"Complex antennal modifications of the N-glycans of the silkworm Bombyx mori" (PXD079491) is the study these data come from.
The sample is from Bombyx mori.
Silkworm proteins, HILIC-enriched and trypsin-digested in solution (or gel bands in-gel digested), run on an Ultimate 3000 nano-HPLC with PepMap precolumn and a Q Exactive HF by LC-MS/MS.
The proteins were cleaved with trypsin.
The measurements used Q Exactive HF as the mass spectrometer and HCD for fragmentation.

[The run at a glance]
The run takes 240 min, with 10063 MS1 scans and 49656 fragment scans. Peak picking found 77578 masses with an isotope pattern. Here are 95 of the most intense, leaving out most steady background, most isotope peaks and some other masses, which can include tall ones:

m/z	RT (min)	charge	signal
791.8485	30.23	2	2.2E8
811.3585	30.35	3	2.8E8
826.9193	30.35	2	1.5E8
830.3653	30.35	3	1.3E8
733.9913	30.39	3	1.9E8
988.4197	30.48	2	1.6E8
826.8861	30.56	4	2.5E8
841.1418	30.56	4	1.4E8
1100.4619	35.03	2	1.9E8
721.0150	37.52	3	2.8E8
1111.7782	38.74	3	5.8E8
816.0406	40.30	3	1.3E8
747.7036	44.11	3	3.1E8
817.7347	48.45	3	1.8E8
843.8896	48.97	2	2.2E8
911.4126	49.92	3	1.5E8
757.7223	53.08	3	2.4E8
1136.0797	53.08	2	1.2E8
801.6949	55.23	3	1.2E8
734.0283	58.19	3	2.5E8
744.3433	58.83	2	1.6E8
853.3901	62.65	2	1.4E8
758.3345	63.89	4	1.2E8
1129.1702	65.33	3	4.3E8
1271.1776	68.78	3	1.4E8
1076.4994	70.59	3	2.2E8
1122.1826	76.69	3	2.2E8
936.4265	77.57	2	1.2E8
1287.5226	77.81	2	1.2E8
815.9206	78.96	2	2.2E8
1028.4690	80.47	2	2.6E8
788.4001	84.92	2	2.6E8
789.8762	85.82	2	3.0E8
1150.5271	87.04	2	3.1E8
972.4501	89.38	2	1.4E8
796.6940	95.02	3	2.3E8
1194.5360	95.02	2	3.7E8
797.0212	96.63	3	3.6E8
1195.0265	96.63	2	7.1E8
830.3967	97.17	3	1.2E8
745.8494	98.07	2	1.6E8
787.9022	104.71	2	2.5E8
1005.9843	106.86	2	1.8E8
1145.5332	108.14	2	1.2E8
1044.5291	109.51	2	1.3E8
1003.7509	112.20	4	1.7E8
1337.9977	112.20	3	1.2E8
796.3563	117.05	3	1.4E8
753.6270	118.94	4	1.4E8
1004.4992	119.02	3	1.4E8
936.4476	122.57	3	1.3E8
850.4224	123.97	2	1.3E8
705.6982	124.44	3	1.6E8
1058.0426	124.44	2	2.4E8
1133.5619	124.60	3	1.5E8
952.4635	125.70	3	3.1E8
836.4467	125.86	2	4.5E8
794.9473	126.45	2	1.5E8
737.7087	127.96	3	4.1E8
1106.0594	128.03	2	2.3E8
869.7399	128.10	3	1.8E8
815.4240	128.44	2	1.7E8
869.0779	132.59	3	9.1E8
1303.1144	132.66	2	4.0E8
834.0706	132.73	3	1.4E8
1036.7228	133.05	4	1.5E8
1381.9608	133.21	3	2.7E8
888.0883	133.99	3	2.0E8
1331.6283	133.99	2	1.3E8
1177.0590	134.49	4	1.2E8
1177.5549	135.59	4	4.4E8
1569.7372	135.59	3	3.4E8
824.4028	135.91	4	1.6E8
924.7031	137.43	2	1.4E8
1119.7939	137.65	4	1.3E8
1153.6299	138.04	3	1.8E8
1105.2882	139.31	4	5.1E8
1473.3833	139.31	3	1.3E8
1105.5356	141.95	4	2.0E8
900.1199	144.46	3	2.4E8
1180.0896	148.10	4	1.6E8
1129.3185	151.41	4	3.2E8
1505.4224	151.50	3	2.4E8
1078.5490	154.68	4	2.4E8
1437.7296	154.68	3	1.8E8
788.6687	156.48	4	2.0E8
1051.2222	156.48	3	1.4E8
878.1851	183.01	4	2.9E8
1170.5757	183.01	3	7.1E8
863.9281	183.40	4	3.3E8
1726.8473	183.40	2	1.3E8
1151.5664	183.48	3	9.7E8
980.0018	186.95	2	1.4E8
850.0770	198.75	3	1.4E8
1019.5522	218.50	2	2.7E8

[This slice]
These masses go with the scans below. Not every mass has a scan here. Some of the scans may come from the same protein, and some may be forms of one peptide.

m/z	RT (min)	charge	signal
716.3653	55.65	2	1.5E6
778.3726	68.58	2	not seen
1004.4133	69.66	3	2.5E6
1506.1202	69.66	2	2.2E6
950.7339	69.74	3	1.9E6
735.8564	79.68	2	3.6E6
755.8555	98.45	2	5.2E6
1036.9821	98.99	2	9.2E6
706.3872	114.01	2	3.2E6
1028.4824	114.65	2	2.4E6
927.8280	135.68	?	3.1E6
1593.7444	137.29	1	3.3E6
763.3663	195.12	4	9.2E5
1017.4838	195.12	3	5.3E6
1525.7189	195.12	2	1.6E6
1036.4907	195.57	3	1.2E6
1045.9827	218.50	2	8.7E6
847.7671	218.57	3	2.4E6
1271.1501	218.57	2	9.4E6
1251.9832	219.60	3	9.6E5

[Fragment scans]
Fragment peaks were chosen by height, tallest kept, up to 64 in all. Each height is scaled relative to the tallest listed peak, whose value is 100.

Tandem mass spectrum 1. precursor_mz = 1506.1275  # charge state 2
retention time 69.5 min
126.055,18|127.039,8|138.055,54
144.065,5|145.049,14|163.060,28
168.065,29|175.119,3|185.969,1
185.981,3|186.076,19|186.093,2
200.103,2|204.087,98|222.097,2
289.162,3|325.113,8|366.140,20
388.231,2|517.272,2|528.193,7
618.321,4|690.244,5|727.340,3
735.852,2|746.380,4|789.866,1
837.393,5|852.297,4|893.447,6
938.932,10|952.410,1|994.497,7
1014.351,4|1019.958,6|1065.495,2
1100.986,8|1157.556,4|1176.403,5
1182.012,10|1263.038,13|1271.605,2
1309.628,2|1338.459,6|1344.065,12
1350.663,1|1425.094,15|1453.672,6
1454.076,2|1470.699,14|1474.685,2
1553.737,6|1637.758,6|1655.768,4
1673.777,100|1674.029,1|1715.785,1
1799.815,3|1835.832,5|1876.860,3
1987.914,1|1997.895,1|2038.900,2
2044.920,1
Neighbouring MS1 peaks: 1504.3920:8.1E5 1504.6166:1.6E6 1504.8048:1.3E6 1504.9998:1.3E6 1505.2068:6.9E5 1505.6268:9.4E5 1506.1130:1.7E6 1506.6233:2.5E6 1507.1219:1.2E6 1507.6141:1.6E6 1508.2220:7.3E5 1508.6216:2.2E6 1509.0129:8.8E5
Peak assignments: y1 175.119, y2 289.162, y3 388.231, y4 517.272, y5 618.321, y6 746.380, y7 893.447, y8 994.497, y9 1157.556, y10 1271.605, b2 200.103, HexNAc fragment oxonium 138.055, HexNAc fragment oxonium 144.065, HexNAc-2H2O oxonium 168.065, HexNAc-H2O oxonium 186.076, HexNAc oxonium 204.087, HexHexNAc oxonium 366.140, Hex2HexNAc oxonium 528.193, Y0^2+ 735.852, Y1^2+ 837.393, Y2^2+ 938.932, Y3^2+ 1019.958, Y4^2+ 1100.986, Y5^2+ 1182.012, Y0 1470.699, Y1 1673.777, Y2 1876.860, Y3 2038.900
ID: AQNYTFQTEVNR plus an N-glycan near 1541 Da; its composition is open
ID confidence: fairly high

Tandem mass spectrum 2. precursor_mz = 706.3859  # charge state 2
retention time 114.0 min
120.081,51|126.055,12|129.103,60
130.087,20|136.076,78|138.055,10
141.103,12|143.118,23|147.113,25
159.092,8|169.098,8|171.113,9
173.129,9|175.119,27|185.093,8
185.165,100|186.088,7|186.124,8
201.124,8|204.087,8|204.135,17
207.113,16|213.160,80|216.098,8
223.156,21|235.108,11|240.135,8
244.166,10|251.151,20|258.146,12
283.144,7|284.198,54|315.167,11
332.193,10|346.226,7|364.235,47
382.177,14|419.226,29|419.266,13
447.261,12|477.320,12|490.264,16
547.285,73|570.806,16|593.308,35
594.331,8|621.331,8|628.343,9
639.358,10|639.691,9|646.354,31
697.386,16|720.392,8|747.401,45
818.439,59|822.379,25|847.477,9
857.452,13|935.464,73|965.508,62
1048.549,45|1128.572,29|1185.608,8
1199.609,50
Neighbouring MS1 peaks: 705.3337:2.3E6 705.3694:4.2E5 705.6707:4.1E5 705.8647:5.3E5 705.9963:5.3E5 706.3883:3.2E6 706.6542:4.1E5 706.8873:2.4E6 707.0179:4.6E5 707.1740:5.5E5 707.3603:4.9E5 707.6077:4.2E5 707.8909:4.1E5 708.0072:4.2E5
Peak assignments: y1 175.119, y8 822.379, y9 935.464, y10 1048.549, y11 1185.608, y11^2+ 593.308, b3 364.235, b4 477.320, b3-H2O 346.226, prec-H2O^2+ 697.386
ID: LLHIIDSGVGMTR
ID confidence: medium

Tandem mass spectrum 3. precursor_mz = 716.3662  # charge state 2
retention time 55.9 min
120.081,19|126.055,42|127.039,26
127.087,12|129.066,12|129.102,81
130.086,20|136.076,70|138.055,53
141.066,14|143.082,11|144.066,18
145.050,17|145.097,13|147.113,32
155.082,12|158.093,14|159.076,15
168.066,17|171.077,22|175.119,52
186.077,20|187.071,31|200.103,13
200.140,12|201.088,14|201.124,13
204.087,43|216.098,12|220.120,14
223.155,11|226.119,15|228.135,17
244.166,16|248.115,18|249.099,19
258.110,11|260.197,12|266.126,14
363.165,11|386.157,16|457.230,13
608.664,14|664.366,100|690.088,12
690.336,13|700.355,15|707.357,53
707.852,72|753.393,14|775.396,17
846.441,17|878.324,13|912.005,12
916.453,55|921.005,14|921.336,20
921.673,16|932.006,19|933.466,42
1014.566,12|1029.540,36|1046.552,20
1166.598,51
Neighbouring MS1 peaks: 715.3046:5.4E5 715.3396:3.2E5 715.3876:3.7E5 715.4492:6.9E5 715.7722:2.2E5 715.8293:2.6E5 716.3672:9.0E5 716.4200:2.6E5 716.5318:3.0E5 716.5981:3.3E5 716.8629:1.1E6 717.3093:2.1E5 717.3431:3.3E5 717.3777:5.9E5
Peak assignments: y1 175.119, y7 753.393, y8 916.453, y9 1029.540, y10 1166.598, b2 266.126, y1-NH3 158.093, b2-H2O 248.115, b2-NH3 249.099, b3-NH3 386.157, prec-H2O^2+ 707.357, prec-NH3^2+ 707.852, internal-AGS 216.098, imm(Y) 136.076
ID: QHHIYYIAGSSR
ID confidence: fairly high

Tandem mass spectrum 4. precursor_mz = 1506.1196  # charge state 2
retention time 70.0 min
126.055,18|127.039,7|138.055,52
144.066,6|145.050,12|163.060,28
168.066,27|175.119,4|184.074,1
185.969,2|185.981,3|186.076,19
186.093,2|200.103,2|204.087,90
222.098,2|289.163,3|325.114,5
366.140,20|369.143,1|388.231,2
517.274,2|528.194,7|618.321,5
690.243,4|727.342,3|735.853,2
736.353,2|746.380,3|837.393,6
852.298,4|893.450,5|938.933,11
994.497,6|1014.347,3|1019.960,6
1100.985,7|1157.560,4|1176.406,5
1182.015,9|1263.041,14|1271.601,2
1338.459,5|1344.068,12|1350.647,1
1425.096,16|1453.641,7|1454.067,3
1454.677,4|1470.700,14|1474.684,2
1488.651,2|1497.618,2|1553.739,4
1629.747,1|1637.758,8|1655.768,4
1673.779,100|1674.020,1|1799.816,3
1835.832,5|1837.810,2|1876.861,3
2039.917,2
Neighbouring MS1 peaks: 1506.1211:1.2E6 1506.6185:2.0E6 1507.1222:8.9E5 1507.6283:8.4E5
Peak assignments: y1 175.119, y2 289.163, y3 388.231, y4 517.274, y5 618.321, y6 746.380, y7 893.450, y8 994.497, y9 1157.560, y10 1271.601, b2 200.103, HexNAc fragment oxonium 138.055, HexNAc fragment oxonium 144.066, HexNAc-2H2O oxonium 168.066, HexNAc-H2O oxonium 186.076, HexNAc oxonium 204.087, HexHexNAc oxonium 366.140, Hex2HexNAc oxonium 528.194, Y0^2+ 735.853, Y1^2+ 837.393, Y2^2+ 938.933, Y3^2+ 1019.960, Y4^2+ 1100.985, Y5^2+ 1182.015, Y0 1470.700, Y1 1673.779, Y2 1876.861, Y0^2+ 13C 736.353
ID: AQN[Glycan:HexNAc2Hex7]YTFQTEVNR
ID confidence: fairly high

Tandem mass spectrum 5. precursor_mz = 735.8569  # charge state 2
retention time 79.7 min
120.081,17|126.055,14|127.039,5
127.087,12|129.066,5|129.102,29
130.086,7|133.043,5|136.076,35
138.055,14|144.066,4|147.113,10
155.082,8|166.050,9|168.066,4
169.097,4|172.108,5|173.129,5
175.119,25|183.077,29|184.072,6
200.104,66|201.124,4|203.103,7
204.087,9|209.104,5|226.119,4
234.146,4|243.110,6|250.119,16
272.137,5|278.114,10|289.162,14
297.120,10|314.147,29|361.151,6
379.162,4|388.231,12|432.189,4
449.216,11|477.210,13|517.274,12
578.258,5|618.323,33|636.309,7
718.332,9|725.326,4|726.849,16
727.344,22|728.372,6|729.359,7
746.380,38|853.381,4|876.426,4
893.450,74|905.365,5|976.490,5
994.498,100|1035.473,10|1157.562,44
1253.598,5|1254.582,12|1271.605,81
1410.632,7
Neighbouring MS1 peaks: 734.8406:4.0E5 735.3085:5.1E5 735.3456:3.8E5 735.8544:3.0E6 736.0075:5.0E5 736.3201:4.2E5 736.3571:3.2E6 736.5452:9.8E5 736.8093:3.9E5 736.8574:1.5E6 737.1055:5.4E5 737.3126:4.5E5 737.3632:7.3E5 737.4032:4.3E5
Peak assignments: y1 175.119, y2 289.162, y3 388.231, y4 517.274, y5 618.323, y6 746.380, y7 893.450, y8 994.498, y9 1157.562, y10 1271.605, y10^2+ 636.309, b2 200.104, b3 314.147, b4 477.210, b5 578.258, b6 725.326, b7 853.381, y2-NH3 272.137, y6-H2O 728.372, y6-NH3 729.359, y7-NH3 876.426, y8-H2O 976.490, y10-H2O 1253.598, y10-NH3 1254.582, b2-NH3 183.077, b3-NH3 297.120, a2 172.108, a4 449.216, prec-H2O^2+ 726.849, prec-NH3^2+ 727.344, internal-QN 243.110, internal-NY-CO 250.119, internal-NY 278.114, internal-NYT-H2O 361.151, internal-NYT 379.162, imm(F) 120.081, imm(Y) 136.076
ID: AQNYTFQTEVNR
ID confidence: high

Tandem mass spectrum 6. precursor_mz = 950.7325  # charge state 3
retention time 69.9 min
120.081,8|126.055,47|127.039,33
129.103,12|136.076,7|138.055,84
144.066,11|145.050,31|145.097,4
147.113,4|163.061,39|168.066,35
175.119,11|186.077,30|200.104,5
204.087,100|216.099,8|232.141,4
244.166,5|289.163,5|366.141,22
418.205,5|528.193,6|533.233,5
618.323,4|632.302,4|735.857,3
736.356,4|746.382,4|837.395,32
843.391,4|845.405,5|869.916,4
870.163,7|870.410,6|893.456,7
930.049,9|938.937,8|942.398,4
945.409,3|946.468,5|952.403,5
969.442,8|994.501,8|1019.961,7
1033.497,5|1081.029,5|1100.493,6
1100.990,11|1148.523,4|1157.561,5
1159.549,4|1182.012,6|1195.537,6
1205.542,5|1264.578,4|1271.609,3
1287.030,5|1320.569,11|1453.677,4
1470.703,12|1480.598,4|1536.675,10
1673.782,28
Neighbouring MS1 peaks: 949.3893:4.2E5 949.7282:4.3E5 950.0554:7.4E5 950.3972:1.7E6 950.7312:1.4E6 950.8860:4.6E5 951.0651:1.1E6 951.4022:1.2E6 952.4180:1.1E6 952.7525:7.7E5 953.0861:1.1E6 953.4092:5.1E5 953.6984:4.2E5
Peak assignments: y1 175.119, y2 289.163, y5 618.323, y6 746.382, y7 893.456, y8 994.501, y9 1157.561, y10 1271.609, b2 200.104, HexNAc fragment oxonium 138.055, HexNAc fragment oxonium 144.066, HexNAc-2H2O oxonium 168.066, HexNAc-H2O oxonium 186.077, HexNAc oxonium 204.087, HexHexNAc oxonium 366.141, Hex2HexNAc oxonium 528.193, Y0^2+ 735.857, Y1^2+ 837.395, Y2^2+ 938.937, Y3^2+ 1019.961, Y4^2+ 1100.990, Y5^2+ 1182.012, Y0 1470.703, Y1 1673.782, imm(F) 120.081, imm(Y) 136.076, Y0^2+ 13C 736.356
ID: AQNYTFQTEVNR, glycosylated (about 1378 Da of glycan, composition uncertain), taking the precursor as the M+1 isotope peak
ID confidence: fairly high

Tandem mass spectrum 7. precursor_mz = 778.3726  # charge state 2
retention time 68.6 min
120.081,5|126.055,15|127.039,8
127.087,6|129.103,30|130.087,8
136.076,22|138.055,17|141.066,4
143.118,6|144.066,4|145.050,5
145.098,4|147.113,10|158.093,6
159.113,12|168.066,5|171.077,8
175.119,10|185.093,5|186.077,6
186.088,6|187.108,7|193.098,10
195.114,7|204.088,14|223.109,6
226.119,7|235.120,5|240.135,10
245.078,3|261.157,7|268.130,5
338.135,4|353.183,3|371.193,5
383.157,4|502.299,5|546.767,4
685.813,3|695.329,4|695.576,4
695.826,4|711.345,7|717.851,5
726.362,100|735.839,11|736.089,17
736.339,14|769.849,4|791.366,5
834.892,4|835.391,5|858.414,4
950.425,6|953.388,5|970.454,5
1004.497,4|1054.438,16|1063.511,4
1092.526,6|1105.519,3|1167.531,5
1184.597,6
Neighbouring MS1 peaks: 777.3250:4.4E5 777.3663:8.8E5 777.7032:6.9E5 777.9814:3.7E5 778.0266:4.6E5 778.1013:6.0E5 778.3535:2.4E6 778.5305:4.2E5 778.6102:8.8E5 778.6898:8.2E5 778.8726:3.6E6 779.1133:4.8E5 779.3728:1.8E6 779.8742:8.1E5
Peak assignments: y1 147.113, y8 953.388, y9 1054.438, y10 1167.531, b2 187.108, y1-H2O 129.103, y1-NH3 130.087, b4-H2O 371.193, a2 159.113, prec-NH3^2+ 769.849
ID: SVTTITNDSEMETK
ID confidence: fairly high

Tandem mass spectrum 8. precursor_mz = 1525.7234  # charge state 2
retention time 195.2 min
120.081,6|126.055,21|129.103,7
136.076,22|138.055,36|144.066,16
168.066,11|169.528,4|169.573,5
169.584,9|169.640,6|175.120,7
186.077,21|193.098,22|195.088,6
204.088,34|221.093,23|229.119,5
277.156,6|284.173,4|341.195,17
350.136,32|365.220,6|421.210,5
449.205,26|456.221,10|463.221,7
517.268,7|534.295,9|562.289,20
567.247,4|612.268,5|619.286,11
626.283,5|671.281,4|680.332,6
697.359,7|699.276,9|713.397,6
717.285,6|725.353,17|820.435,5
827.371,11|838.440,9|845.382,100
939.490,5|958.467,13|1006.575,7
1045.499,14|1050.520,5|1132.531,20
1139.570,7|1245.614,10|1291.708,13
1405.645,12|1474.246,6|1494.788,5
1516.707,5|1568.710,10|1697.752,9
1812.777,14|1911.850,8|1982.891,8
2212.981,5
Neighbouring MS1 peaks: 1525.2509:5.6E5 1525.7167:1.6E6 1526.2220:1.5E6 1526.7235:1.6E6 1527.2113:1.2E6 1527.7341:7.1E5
Peak assignments: y2 284.173, y3 341.195, y4 456.221, y5 619.286, y7 845.382, y8 958.467, y9 1045.499, y10 1132.531, y11 1245.614, y12 1405.645, y13 1568.710, y14 1697.752, y15 1812.777, y16 1911.850, y17 1982.891, y19 2212.981, b2 221.093, b3 350.136, b4 449.205, b5 562.289, b6 725.353, b7 838.440, b8 939.490, b10 1139.570, y1-H2O 129.103, y7-H2O 827.371, b7-H2O 820.435, b9-H2O 1050.520, a2 193.098, a4 421.210, a5 534.295, a6 697.359, prec-H2O^2+ 1516.707, internal-GH 195.088, internal-EV 229.119, internal-LY 277.156, internal-PEYDGH 699.276, imm(Y) 136.076
ID: GYEVLYLTEAVDEYC[Carbamidomethyl]LSSLPEYDGHK
ID confidence: high

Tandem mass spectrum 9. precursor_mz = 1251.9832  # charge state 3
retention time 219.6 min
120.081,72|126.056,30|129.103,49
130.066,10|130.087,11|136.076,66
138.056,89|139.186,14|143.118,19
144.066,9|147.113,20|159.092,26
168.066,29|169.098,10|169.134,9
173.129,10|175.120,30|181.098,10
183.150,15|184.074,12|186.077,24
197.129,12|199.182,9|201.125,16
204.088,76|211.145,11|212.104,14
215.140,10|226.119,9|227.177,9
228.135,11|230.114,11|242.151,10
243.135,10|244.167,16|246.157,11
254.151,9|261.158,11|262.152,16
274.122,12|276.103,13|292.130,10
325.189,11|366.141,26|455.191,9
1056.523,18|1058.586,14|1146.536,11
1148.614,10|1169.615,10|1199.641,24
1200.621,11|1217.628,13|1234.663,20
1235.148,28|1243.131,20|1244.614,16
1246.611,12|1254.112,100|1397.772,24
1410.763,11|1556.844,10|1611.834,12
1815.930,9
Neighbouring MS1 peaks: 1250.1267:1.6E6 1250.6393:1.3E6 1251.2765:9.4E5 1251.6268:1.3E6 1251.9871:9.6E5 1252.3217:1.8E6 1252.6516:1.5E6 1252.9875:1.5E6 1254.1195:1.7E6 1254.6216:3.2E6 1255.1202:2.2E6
Peak assignments: y1 147.113, y2 261.158, y10 1058.586, y13 1397.772, y22^2+ 1148.614, b3 230.114, y1-H2O 129.103, y1-NH3 130.087, y11-H2O 1169.615, b3-H2O 212.104, b4-H2O 325.189, b11-H2O 1146.536, imm(F) 120.081
ID: AASIPVDFESFFFSEVNPTLSAPLEDVVNSIAVNK
ID confidence: low

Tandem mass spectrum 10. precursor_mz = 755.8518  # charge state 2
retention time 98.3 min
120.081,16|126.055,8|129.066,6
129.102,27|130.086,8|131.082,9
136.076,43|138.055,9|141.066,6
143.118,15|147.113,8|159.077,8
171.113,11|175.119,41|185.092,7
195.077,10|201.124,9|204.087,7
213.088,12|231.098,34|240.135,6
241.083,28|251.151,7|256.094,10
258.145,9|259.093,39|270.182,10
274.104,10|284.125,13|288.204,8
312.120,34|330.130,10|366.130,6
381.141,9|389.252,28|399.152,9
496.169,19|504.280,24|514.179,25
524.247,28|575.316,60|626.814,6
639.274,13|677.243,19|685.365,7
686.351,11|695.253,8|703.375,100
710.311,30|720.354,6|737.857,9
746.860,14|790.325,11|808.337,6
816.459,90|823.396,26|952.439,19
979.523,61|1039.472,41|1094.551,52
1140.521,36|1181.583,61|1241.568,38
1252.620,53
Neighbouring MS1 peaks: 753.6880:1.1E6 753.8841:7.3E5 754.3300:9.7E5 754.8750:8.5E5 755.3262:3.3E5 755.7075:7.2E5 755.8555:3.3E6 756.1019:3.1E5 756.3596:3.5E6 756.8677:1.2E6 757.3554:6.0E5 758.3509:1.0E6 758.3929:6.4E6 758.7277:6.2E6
Peak assignments: y1 175.119, y2 288.204, y3 389.252, y4 504.280, y5 575.316, y6 703.375, y7 816.459, y8 979.523, y9 1094.551, y10 1181.583, y11 1252.620, y11^2+ 626.814, b2 259.093, b3 330.130, b6 695.253, b7 808.337, y6-H2O 685.365, y6-NH3 686.351, b2-H2O 241.083, b3-H2O 312.120, b4-H2O 399.152, b5-H2O 514.179, b6-H2O 677.243, b7-H2O 790.325, a2 231.098, internal-AS-CO 131.082, internal-AS-H2O 141.066, internal-AS 159.077, internal-ASD-H2O 256.094, internal-ASD 274.104, internal-SDY 366.130, imm(Y) 136.076
ID: EEASDYLQADTIR
ID confidence: high

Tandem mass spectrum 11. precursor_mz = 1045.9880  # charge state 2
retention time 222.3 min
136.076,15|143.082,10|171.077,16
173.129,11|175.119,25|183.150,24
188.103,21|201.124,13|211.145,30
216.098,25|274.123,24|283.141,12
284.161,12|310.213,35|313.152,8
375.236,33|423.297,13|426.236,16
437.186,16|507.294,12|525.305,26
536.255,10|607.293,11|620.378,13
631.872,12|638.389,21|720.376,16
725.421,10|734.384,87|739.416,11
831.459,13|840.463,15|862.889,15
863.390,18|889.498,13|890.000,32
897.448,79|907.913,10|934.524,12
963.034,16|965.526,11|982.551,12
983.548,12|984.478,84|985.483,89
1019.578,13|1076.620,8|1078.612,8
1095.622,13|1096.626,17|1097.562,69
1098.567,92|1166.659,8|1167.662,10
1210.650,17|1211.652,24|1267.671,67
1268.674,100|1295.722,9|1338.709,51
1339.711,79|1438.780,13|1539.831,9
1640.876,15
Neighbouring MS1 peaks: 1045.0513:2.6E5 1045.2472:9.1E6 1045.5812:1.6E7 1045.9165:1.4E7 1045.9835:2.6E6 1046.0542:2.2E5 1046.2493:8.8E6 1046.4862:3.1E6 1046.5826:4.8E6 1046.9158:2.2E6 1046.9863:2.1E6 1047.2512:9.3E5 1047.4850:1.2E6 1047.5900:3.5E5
Peak assignments: none
ID: unassigned

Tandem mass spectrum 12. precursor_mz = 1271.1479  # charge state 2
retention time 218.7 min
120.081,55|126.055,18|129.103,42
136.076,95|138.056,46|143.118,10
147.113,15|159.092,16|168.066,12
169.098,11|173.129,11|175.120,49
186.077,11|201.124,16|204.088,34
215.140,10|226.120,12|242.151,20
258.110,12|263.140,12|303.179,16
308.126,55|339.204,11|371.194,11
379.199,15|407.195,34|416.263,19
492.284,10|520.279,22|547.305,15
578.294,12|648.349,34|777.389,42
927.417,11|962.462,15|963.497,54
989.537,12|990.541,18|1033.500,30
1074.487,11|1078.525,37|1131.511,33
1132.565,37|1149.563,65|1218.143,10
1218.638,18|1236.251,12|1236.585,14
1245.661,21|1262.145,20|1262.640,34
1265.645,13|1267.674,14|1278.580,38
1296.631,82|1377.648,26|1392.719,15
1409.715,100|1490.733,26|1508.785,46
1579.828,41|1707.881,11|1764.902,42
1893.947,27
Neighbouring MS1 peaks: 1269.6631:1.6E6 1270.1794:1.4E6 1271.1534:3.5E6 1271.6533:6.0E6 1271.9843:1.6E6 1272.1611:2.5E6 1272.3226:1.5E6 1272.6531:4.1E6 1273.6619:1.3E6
Peak assignments: y1 175.120, y2 303.179, y3 416.263, y4 547.305, y5 648.349, y8 963.497, y9 1078.525, y10 1149.563, y11 1296.631, y12 1409.715, y13 1508.785, y14 1579.828, y15 1707.881, b3 308.126, b4 407.195, b5 520.279, b9 962.462, b10 1033.500, b11 1132.565, b12 1245.661, b13 1392.719, b17 1764.902, b18 1893.947, a4 379.199, a5 492.284, prec-H2O^2+ 1262.145, prec-NH3^2+ 1262.640, internal-LQ 242.151, internal-QE 258.110, internal-YV 263.140, internal-LQE 371.194, imm(F) 120.081, imm(Y) 136.076
ID: SGYVLQEGQAVLFADSVETMLQR
ID confidence: high

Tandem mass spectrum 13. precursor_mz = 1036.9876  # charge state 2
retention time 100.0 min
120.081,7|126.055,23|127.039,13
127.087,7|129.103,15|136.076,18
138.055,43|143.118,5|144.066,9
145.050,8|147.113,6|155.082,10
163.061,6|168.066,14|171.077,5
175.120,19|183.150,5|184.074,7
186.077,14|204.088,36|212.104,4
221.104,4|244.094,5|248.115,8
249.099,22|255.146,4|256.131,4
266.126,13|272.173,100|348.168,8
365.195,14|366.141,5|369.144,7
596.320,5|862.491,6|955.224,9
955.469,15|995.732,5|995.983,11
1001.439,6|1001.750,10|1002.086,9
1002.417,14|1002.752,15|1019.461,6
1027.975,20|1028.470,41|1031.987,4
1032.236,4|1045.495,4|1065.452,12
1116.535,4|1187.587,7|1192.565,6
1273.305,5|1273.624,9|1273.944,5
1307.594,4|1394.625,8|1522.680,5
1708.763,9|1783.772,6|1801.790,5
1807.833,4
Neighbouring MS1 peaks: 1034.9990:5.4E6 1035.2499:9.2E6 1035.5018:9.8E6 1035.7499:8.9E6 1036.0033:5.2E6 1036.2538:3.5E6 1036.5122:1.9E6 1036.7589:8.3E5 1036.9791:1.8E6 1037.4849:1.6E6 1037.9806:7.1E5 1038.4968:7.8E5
Peak assignments: y1 175.120, y2 272.173, y11 1192.565, y12 1307.594, y13 1394.625, y14 1522.680, y15 1708.763, y16 1807.833, b2 266.126, b3 365.195, b16 1801.790, y2-NH3 255.146, b2-H2O 248.115, b2-NH3 249.099, b3-NH3 348.168, b16-H2O 1783.772, prec-H2O^2+ 1027.975, prec-NH3^2+ 1028.470, imm(F) 120.081
ID: QHVWQSDANSFSVAEDPR
ID confidence: fairly high

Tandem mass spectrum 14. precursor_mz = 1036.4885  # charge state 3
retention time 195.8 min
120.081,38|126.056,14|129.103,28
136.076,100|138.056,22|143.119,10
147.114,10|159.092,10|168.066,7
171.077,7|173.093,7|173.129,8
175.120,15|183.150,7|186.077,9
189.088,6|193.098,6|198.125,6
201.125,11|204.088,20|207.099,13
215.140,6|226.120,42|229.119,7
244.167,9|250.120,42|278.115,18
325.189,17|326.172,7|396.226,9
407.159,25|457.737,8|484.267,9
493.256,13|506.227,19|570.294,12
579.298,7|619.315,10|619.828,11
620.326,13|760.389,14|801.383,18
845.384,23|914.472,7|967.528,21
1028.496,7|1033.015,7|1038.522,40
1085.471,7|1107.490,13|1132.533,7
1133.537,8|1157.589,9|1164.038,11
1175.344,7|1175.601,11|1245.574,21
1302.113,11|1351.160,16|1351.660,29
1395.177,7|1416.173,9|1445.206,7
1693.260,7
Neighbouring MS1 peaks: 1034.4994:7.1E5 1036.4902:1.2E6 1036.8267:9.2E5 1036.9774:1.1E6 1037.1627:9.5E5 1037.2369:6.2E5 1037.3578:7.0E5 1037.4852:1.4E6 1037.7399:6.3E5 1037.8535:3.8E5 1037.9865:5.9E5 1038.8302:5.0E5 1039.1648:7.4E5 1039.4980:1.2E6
Peak assignments: y1 147.114, y7 845.384, y10 1132.533, b2 278.115, b3 407.159, b4 506.227, b5 619.315, y1-H2O 129.103, a2 250.120, imm(Y) 136.076, y10 13C 1133.537
ID: [Carbamidomethyl]-GYEVLYLTEAVDEYC[Carbamidomethyl]LSSLPEYDGHK
ID confidence: very low

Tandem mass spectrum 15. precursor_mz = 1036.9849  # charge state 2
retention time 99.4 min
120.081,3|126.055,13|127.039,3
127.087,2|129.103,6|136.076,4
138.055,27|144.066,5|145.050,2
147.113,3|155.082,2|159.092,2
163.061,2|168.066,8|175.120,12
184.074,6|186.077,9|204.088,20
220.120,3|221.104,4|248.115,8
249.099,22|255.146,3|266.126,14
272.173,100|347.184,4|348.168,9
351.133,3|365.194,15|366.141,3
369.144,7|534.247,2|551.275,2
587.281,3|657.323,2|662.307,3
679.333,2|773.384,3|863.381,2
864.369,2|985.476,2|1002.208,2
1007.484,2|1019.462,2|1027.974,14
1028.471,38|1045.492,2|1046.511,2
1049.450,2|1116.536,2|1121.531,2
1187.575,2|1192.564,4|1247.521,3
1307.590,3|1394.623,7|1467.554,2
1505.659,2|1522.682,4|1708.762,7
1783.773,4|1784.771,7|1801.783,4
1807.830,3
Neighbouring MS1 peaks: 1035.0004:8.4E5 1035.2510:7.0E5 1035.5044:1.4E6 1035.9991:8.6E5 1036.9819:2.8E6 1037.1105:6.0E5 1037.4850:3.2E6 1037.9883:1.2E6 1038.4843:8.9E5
The same precursor as scan 13. Recurring here: that scan's y1, y2, y11, y12, y13, y14, y15 and y16.
Peak assignments: y1 175.120, y2 272.173, y5 587.281, y7 773.384, y9 1007.484, y10 1121.531, y11 1192.564, y12 1307.590, y13 1394.623, y14 1522.682, y15 1708.762, y16 1807.830, b2 266.126, b3 365.194, b4 551.275, b5 679.333, b16 1801.783, y2-NH3 255.146, y14-NH3 1505.659, b2-H2O 248.115, b2-NH3 249.099, b3-H2O 347.184, b3-NH3 348.168, b4-NH3 534.247, b5-NH3 662.307, b7-H2O 863.381, b7-NH3 864.369, b9-NH3 1049.450, b16-H2O 1783.773, b16-NH3 1784.771, prec-H2O^2+ 1027.974, prec-NH3^2+ 1028.471, imm(F) 120.081, imm(W) 159.092
ID: QHVWQSDANSFSVAEDPR
ID confidence: high

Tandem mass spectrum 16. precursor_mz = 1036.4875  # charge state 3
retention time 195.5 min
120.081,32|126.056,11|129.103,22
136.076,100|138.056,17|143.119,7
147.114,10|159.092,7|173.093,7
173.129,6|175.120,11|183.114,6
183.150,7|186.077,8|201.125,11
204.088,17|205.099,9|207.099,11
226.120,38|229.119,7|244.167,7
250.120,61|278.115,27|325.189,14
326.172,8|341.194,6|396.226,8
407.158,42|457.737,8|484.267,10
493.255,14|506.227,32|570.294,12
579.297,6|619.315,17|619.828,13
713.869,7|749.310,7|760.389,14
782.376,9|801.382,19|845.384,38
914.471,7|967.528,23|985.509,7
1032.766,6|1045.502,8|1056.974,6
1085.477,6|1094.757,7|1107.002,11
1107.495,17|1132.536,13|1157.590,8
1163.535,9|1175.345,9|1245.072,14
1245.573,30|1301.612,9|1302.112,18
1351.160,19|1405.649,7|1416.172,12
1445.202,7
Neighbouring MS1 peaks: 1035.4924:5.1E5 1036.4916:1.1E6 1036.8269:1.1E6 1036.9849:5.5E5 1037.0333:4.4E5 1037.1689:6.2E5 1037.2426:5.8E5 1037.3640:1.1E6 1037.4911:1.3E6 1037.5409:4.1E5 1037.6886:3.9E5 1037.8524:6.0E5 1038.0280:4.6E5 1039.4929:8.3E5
Peak assignments: y1 147.114, y3 341.194, y7 845.384, y9 1045.502, y10 1132.536, y12 1405.649, y19^2+ 1107.002, y20^2+ 1163.535, y21^2+ 1245.072, y22^2+ 1301.612, b2 278.115, b3 407.158, b4 506.227, b5 619.315, b6 782.376, y1-H2O 129.103, a2 250.120, internal-LS-CO 173.129, internal-LS-H2O 183.114, internal-LS 201.125, internal-EV 229.119, imm(Y) 136.076, y19^2+ 13C 1107.495, y21^2+ 13C 1245.573, y22^2+ 13C 1302.112
ID: [Carbamidomethyl]-GYEVLYLTEAVDEYC[Carbamidomethyl]LSSLPEYDGHK
ID confidence: very low

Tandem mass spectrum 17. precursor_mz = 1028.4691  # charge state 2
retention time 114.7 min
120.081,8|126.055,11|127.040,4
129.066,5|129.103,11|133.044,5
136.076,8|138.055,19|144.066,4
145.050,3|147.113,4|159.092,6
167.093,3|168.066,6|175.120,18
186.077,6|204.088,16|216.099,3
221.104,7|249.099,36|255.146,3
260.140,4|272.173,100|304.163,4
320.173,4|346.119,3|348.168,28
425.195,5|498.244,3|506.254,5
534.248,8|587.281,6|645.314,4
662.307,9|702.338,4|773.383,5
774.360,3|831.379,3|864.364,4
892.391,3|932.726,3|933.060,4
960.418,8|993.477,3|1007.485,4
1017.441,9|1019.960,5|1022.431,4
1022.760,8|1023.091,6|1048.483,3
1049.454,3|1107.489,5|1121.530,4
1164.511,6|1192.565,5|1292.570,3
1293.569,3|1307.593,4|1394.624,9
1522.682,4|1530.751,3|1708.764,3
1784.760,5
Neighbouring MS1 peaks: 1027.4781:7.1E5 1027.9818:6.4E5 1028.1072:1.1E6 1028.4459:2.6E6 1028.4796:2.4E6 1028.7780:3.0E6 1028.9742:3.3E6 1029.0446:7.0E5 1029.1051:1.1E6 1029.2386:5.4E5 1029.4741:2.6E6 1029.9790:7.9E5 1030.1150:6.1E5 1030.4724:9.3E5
Compared with scan 15, this peptide measures about 17.03 Da lighter. The peaks in common include scan 15's y7, y9, y10, y11, y12, y13, y14 and y15. Shifted by that mass: that scan's b2 to 249.099, b3 to 348.168, b4 to 534.248, b5 to 662.307, b16 to 1784.760.
Peak assignments: y1 175.120, y2 272.173, y5 587.281, y7 773.383, y9 1007.485, y10 1121.530, y11 1192.565, y12 1307.593, y13 1394.624, y14 1522.682, y15 1708.764, b2 249.099, b3 348.168, b4 534.248, b5 662.307, b7 864.364, b9 1049.454, b16 1784.760, y2-NH3 255.146, a2 221.104, a3 320.173, a4 506.254, prec-NH3^2+ 1019.960, internal-QS 216.099, imm(F) 120.081, imm(W) 159.092
ID: [Gln->pyro-Glu]-QHVWQSDANSFSVAEDPR
ID confidence: high

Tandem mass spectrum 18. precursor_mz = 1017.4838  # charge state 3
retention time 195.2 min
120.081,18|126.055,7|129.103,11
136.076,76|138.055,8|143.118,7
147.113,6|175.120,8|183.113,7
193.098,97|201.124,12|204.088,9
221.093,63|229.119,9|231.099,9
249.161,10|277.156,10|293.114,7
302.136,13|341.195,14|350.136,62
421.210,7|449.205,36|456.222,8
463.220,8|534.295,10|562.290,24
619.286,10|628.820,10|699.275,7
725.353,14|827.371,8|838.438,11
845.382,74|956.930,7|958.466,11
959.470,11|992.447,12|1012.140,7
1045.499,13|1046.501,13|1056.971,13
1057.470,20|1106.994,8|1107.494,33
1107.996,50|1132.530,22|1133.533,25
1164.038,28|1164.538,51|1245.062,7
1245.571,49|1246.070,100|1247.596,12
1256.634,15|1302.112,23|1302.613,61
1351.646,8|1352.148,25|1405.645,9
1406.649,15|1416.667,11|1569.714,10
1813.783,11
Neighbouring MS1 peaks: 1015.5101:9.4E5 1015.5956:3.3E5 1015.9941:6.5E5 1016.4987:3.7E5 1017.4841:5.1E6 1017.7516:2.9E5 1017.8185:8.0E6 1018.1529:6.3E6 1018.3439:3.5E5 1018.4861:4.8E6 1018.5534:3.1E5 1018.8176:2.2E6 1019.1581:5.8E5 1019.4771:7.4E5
The same neutral mass as scan 8, at another charge and at about the same time. Recurring here: scan 8's y3, y4, y5, y7, y8, y9, y10 and y12.
Peak assignments: y1 147.113, y3 341.195, y4 456.222, y5 619.286, y7 845.382, y8 958.466, y9 1045.499, y10 1132.530, y12 1405.645, y19^2+ 1106.994, y21^2+ 1245.062, b2 221.093, b3 350.136, b4 449.205, b5 562.290, b6 725.353, b7 838.438, y1-H2O 129.103, y7-H2O 827.371, y24-H2O^2+ 1406.649, a2 193.098, a4 421.210, a5 534.295, internal-LS-H2O 183.113, internal-LS 201.124, internal-EV 229.119, internal-TE 231.099, internal-LY-CO 249.161, internal-LY 277.156, internal-YE 293.114, internal-TEA 302.136, internal-PEYDGH 699.275, imm(Y) 136.076, y8 13C 959.470, y9 13C 1046.501, y10 13C 1133.533
ID: GYEVLYLTEAVDEYC[Carbamidomethyl]LSSLPEYDGHK
ID confidence: high

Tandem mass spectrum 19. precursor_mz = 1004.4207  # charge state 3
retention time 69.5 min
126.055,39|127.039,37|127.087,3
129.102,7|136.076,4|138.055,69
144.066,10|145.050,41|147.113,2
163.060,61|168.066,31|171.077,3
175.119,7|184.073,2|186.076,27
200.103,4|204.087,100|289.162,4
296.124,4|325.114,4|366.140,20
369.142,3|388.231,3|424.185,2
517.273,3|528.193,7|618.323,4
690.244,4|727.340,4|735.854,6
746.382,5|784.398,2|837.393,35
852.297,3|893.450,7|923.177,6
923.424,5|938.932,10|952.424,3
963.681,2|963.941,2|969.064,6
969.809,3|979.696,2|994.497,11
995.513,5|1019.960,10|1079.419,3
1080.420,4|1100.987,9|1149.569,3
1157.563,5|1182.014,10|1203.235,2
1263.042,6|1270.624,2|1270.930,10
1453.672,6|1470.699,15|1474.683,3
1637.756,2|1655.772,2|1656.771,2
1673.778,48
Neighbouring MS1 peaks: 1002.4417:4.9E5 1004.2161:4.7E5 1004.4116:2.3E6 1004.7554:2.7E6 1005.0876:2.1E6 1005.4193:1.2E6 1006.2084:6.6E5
Peak assignments: y1 175.119, y2 289.162, y3 388.231, y4 517.273, y5 618.323, y6 746.382, y7 893.450, y8 994.497, y9 1157.563, b2 200.103, HexNAc fragment oxonium 138.055, HexNAc fragment oxonium 144.066, HexNAc-2H2O oxonium 168.066, HexNAc-H2O oxonium 186.076, HexNAc oxonium 204.087, HexHexNAc oxonium 366.140, Hex2HexNAc oxonium 528.193, Y0^2+ 735.854, Y1^2+ 837.393, Y2^2+ 938.932, Y3^2+ 1019.960, Y4^2+ 1100.987, Y5^2+ 1182.014, Y0 1470.699, Y1 1673.778, imm(Y) 136.076
ID: AQNYTFQTEVNR plus an N-glycan near 1541 Da; its composition is open
ID confidence: fairly high

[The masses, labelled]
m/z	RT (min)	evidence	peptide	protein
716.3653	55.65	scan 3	QHHIYYIAGSSR	Endoplasmin-like protein (H9U396)
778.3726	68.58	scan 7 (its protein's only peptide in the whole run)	SVTTITNDSEMETK	Lipocalin/cytosolic fatty-acid binding domain-containing protein (A0A8R1WQ37) (rests on one peptide)
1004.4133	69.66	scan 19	AQNYTFQTEVNR, glycosylated (about 1541 Da of glycan, composition uncertain)	Endoplasmin-like protein (H9U396)
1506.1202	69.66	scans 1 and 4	AQNYTFQTEVNR plus an N-glycan near 1541 Da; its composition is open	Endoplasmin-like protein (H9U396)
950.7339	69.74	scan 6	AQNYTFQTEVNR, glycosylated (about 1378 Da of glycan, composition uncertain), taking the precursor as the M+1 isotope peak	Endoplasmin-like protein (H9U396)
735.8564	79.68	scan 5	AQNYTFQTEVNR	Endoplasmin-like protein (H9U396)
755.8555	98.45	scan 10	EEASDYLQADTIR	Endoplasmin-like protein (H9U396)
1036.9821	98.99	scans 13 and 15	QHVWQSDANSFSVAEDPR	Endoplasmin-like protein (H9U396)
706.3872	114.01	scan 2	LLHIIDSGVGMTR (uncertain)	Endoplasmin-like protein (H9U396), if the peptide is right
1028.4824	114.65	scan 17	[Gln->pyro-Glu]-QHVWQSDANSFSVAEDPR	Endoplasmin-like protein (H9U396)
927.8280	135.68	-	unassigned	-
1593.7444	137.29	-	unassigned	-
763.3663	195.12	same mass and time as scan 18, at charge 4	GYEVLYLTEAVDEYC[Carbamidomethyl]LSSLPEYDGHK	Endoplasmin-like protein (H9U396)
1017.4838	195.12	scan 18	GYEVLYLTEAVDEYC[Carbamidomethyl]LSSLPEYDGHK	Endoplasmin-like protein (H9U396)
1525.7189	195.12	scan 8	GYEVLYLTEAVDEYC[Carbamidomethyl]LSSLPEYDGHK	Endoplasmin-like protein (H9U396)
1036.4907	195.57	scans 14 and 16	[Carbamidomethyl]-GYEVLYLTEAVDEYC[Carbamidomethyl]LSSLPEYDGHK (only a guess)	Endoplasmin-like protein (H9U396), if the peptide is right
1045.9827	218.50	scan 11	unassigned	-
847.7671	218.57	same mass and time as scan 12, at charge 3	SGYVLQEGQAVLFADSVETMLQR	Endoplasmin-like protein (H9U396)
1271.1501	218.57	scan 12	SGYVLQEGQAVLFADSVETMLQR	Endoplasmin-like protein (H9U396)
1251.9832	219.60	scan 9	AASIPVDFESFFFSEVNPTLSAPLEDVVNSIAVNK (uncertain)	Isocitrate dehydrogenase [NAD] subunit, mitochondrial (A0A8R2R606), if the peptide is right

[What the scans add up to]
- Scans 1, 3, 4, 5, 6, 8, 10, 12, 13, 15, 17, 18 and 19: 6 peptides of Endoplasmin-like protein (101743498, H9U396). These scans cover residues 80-91, 228-245, 261-273, 538-549, 565-590 and 727-749 of its 810 residues. Scans 2, 14 and 16 may belong here too.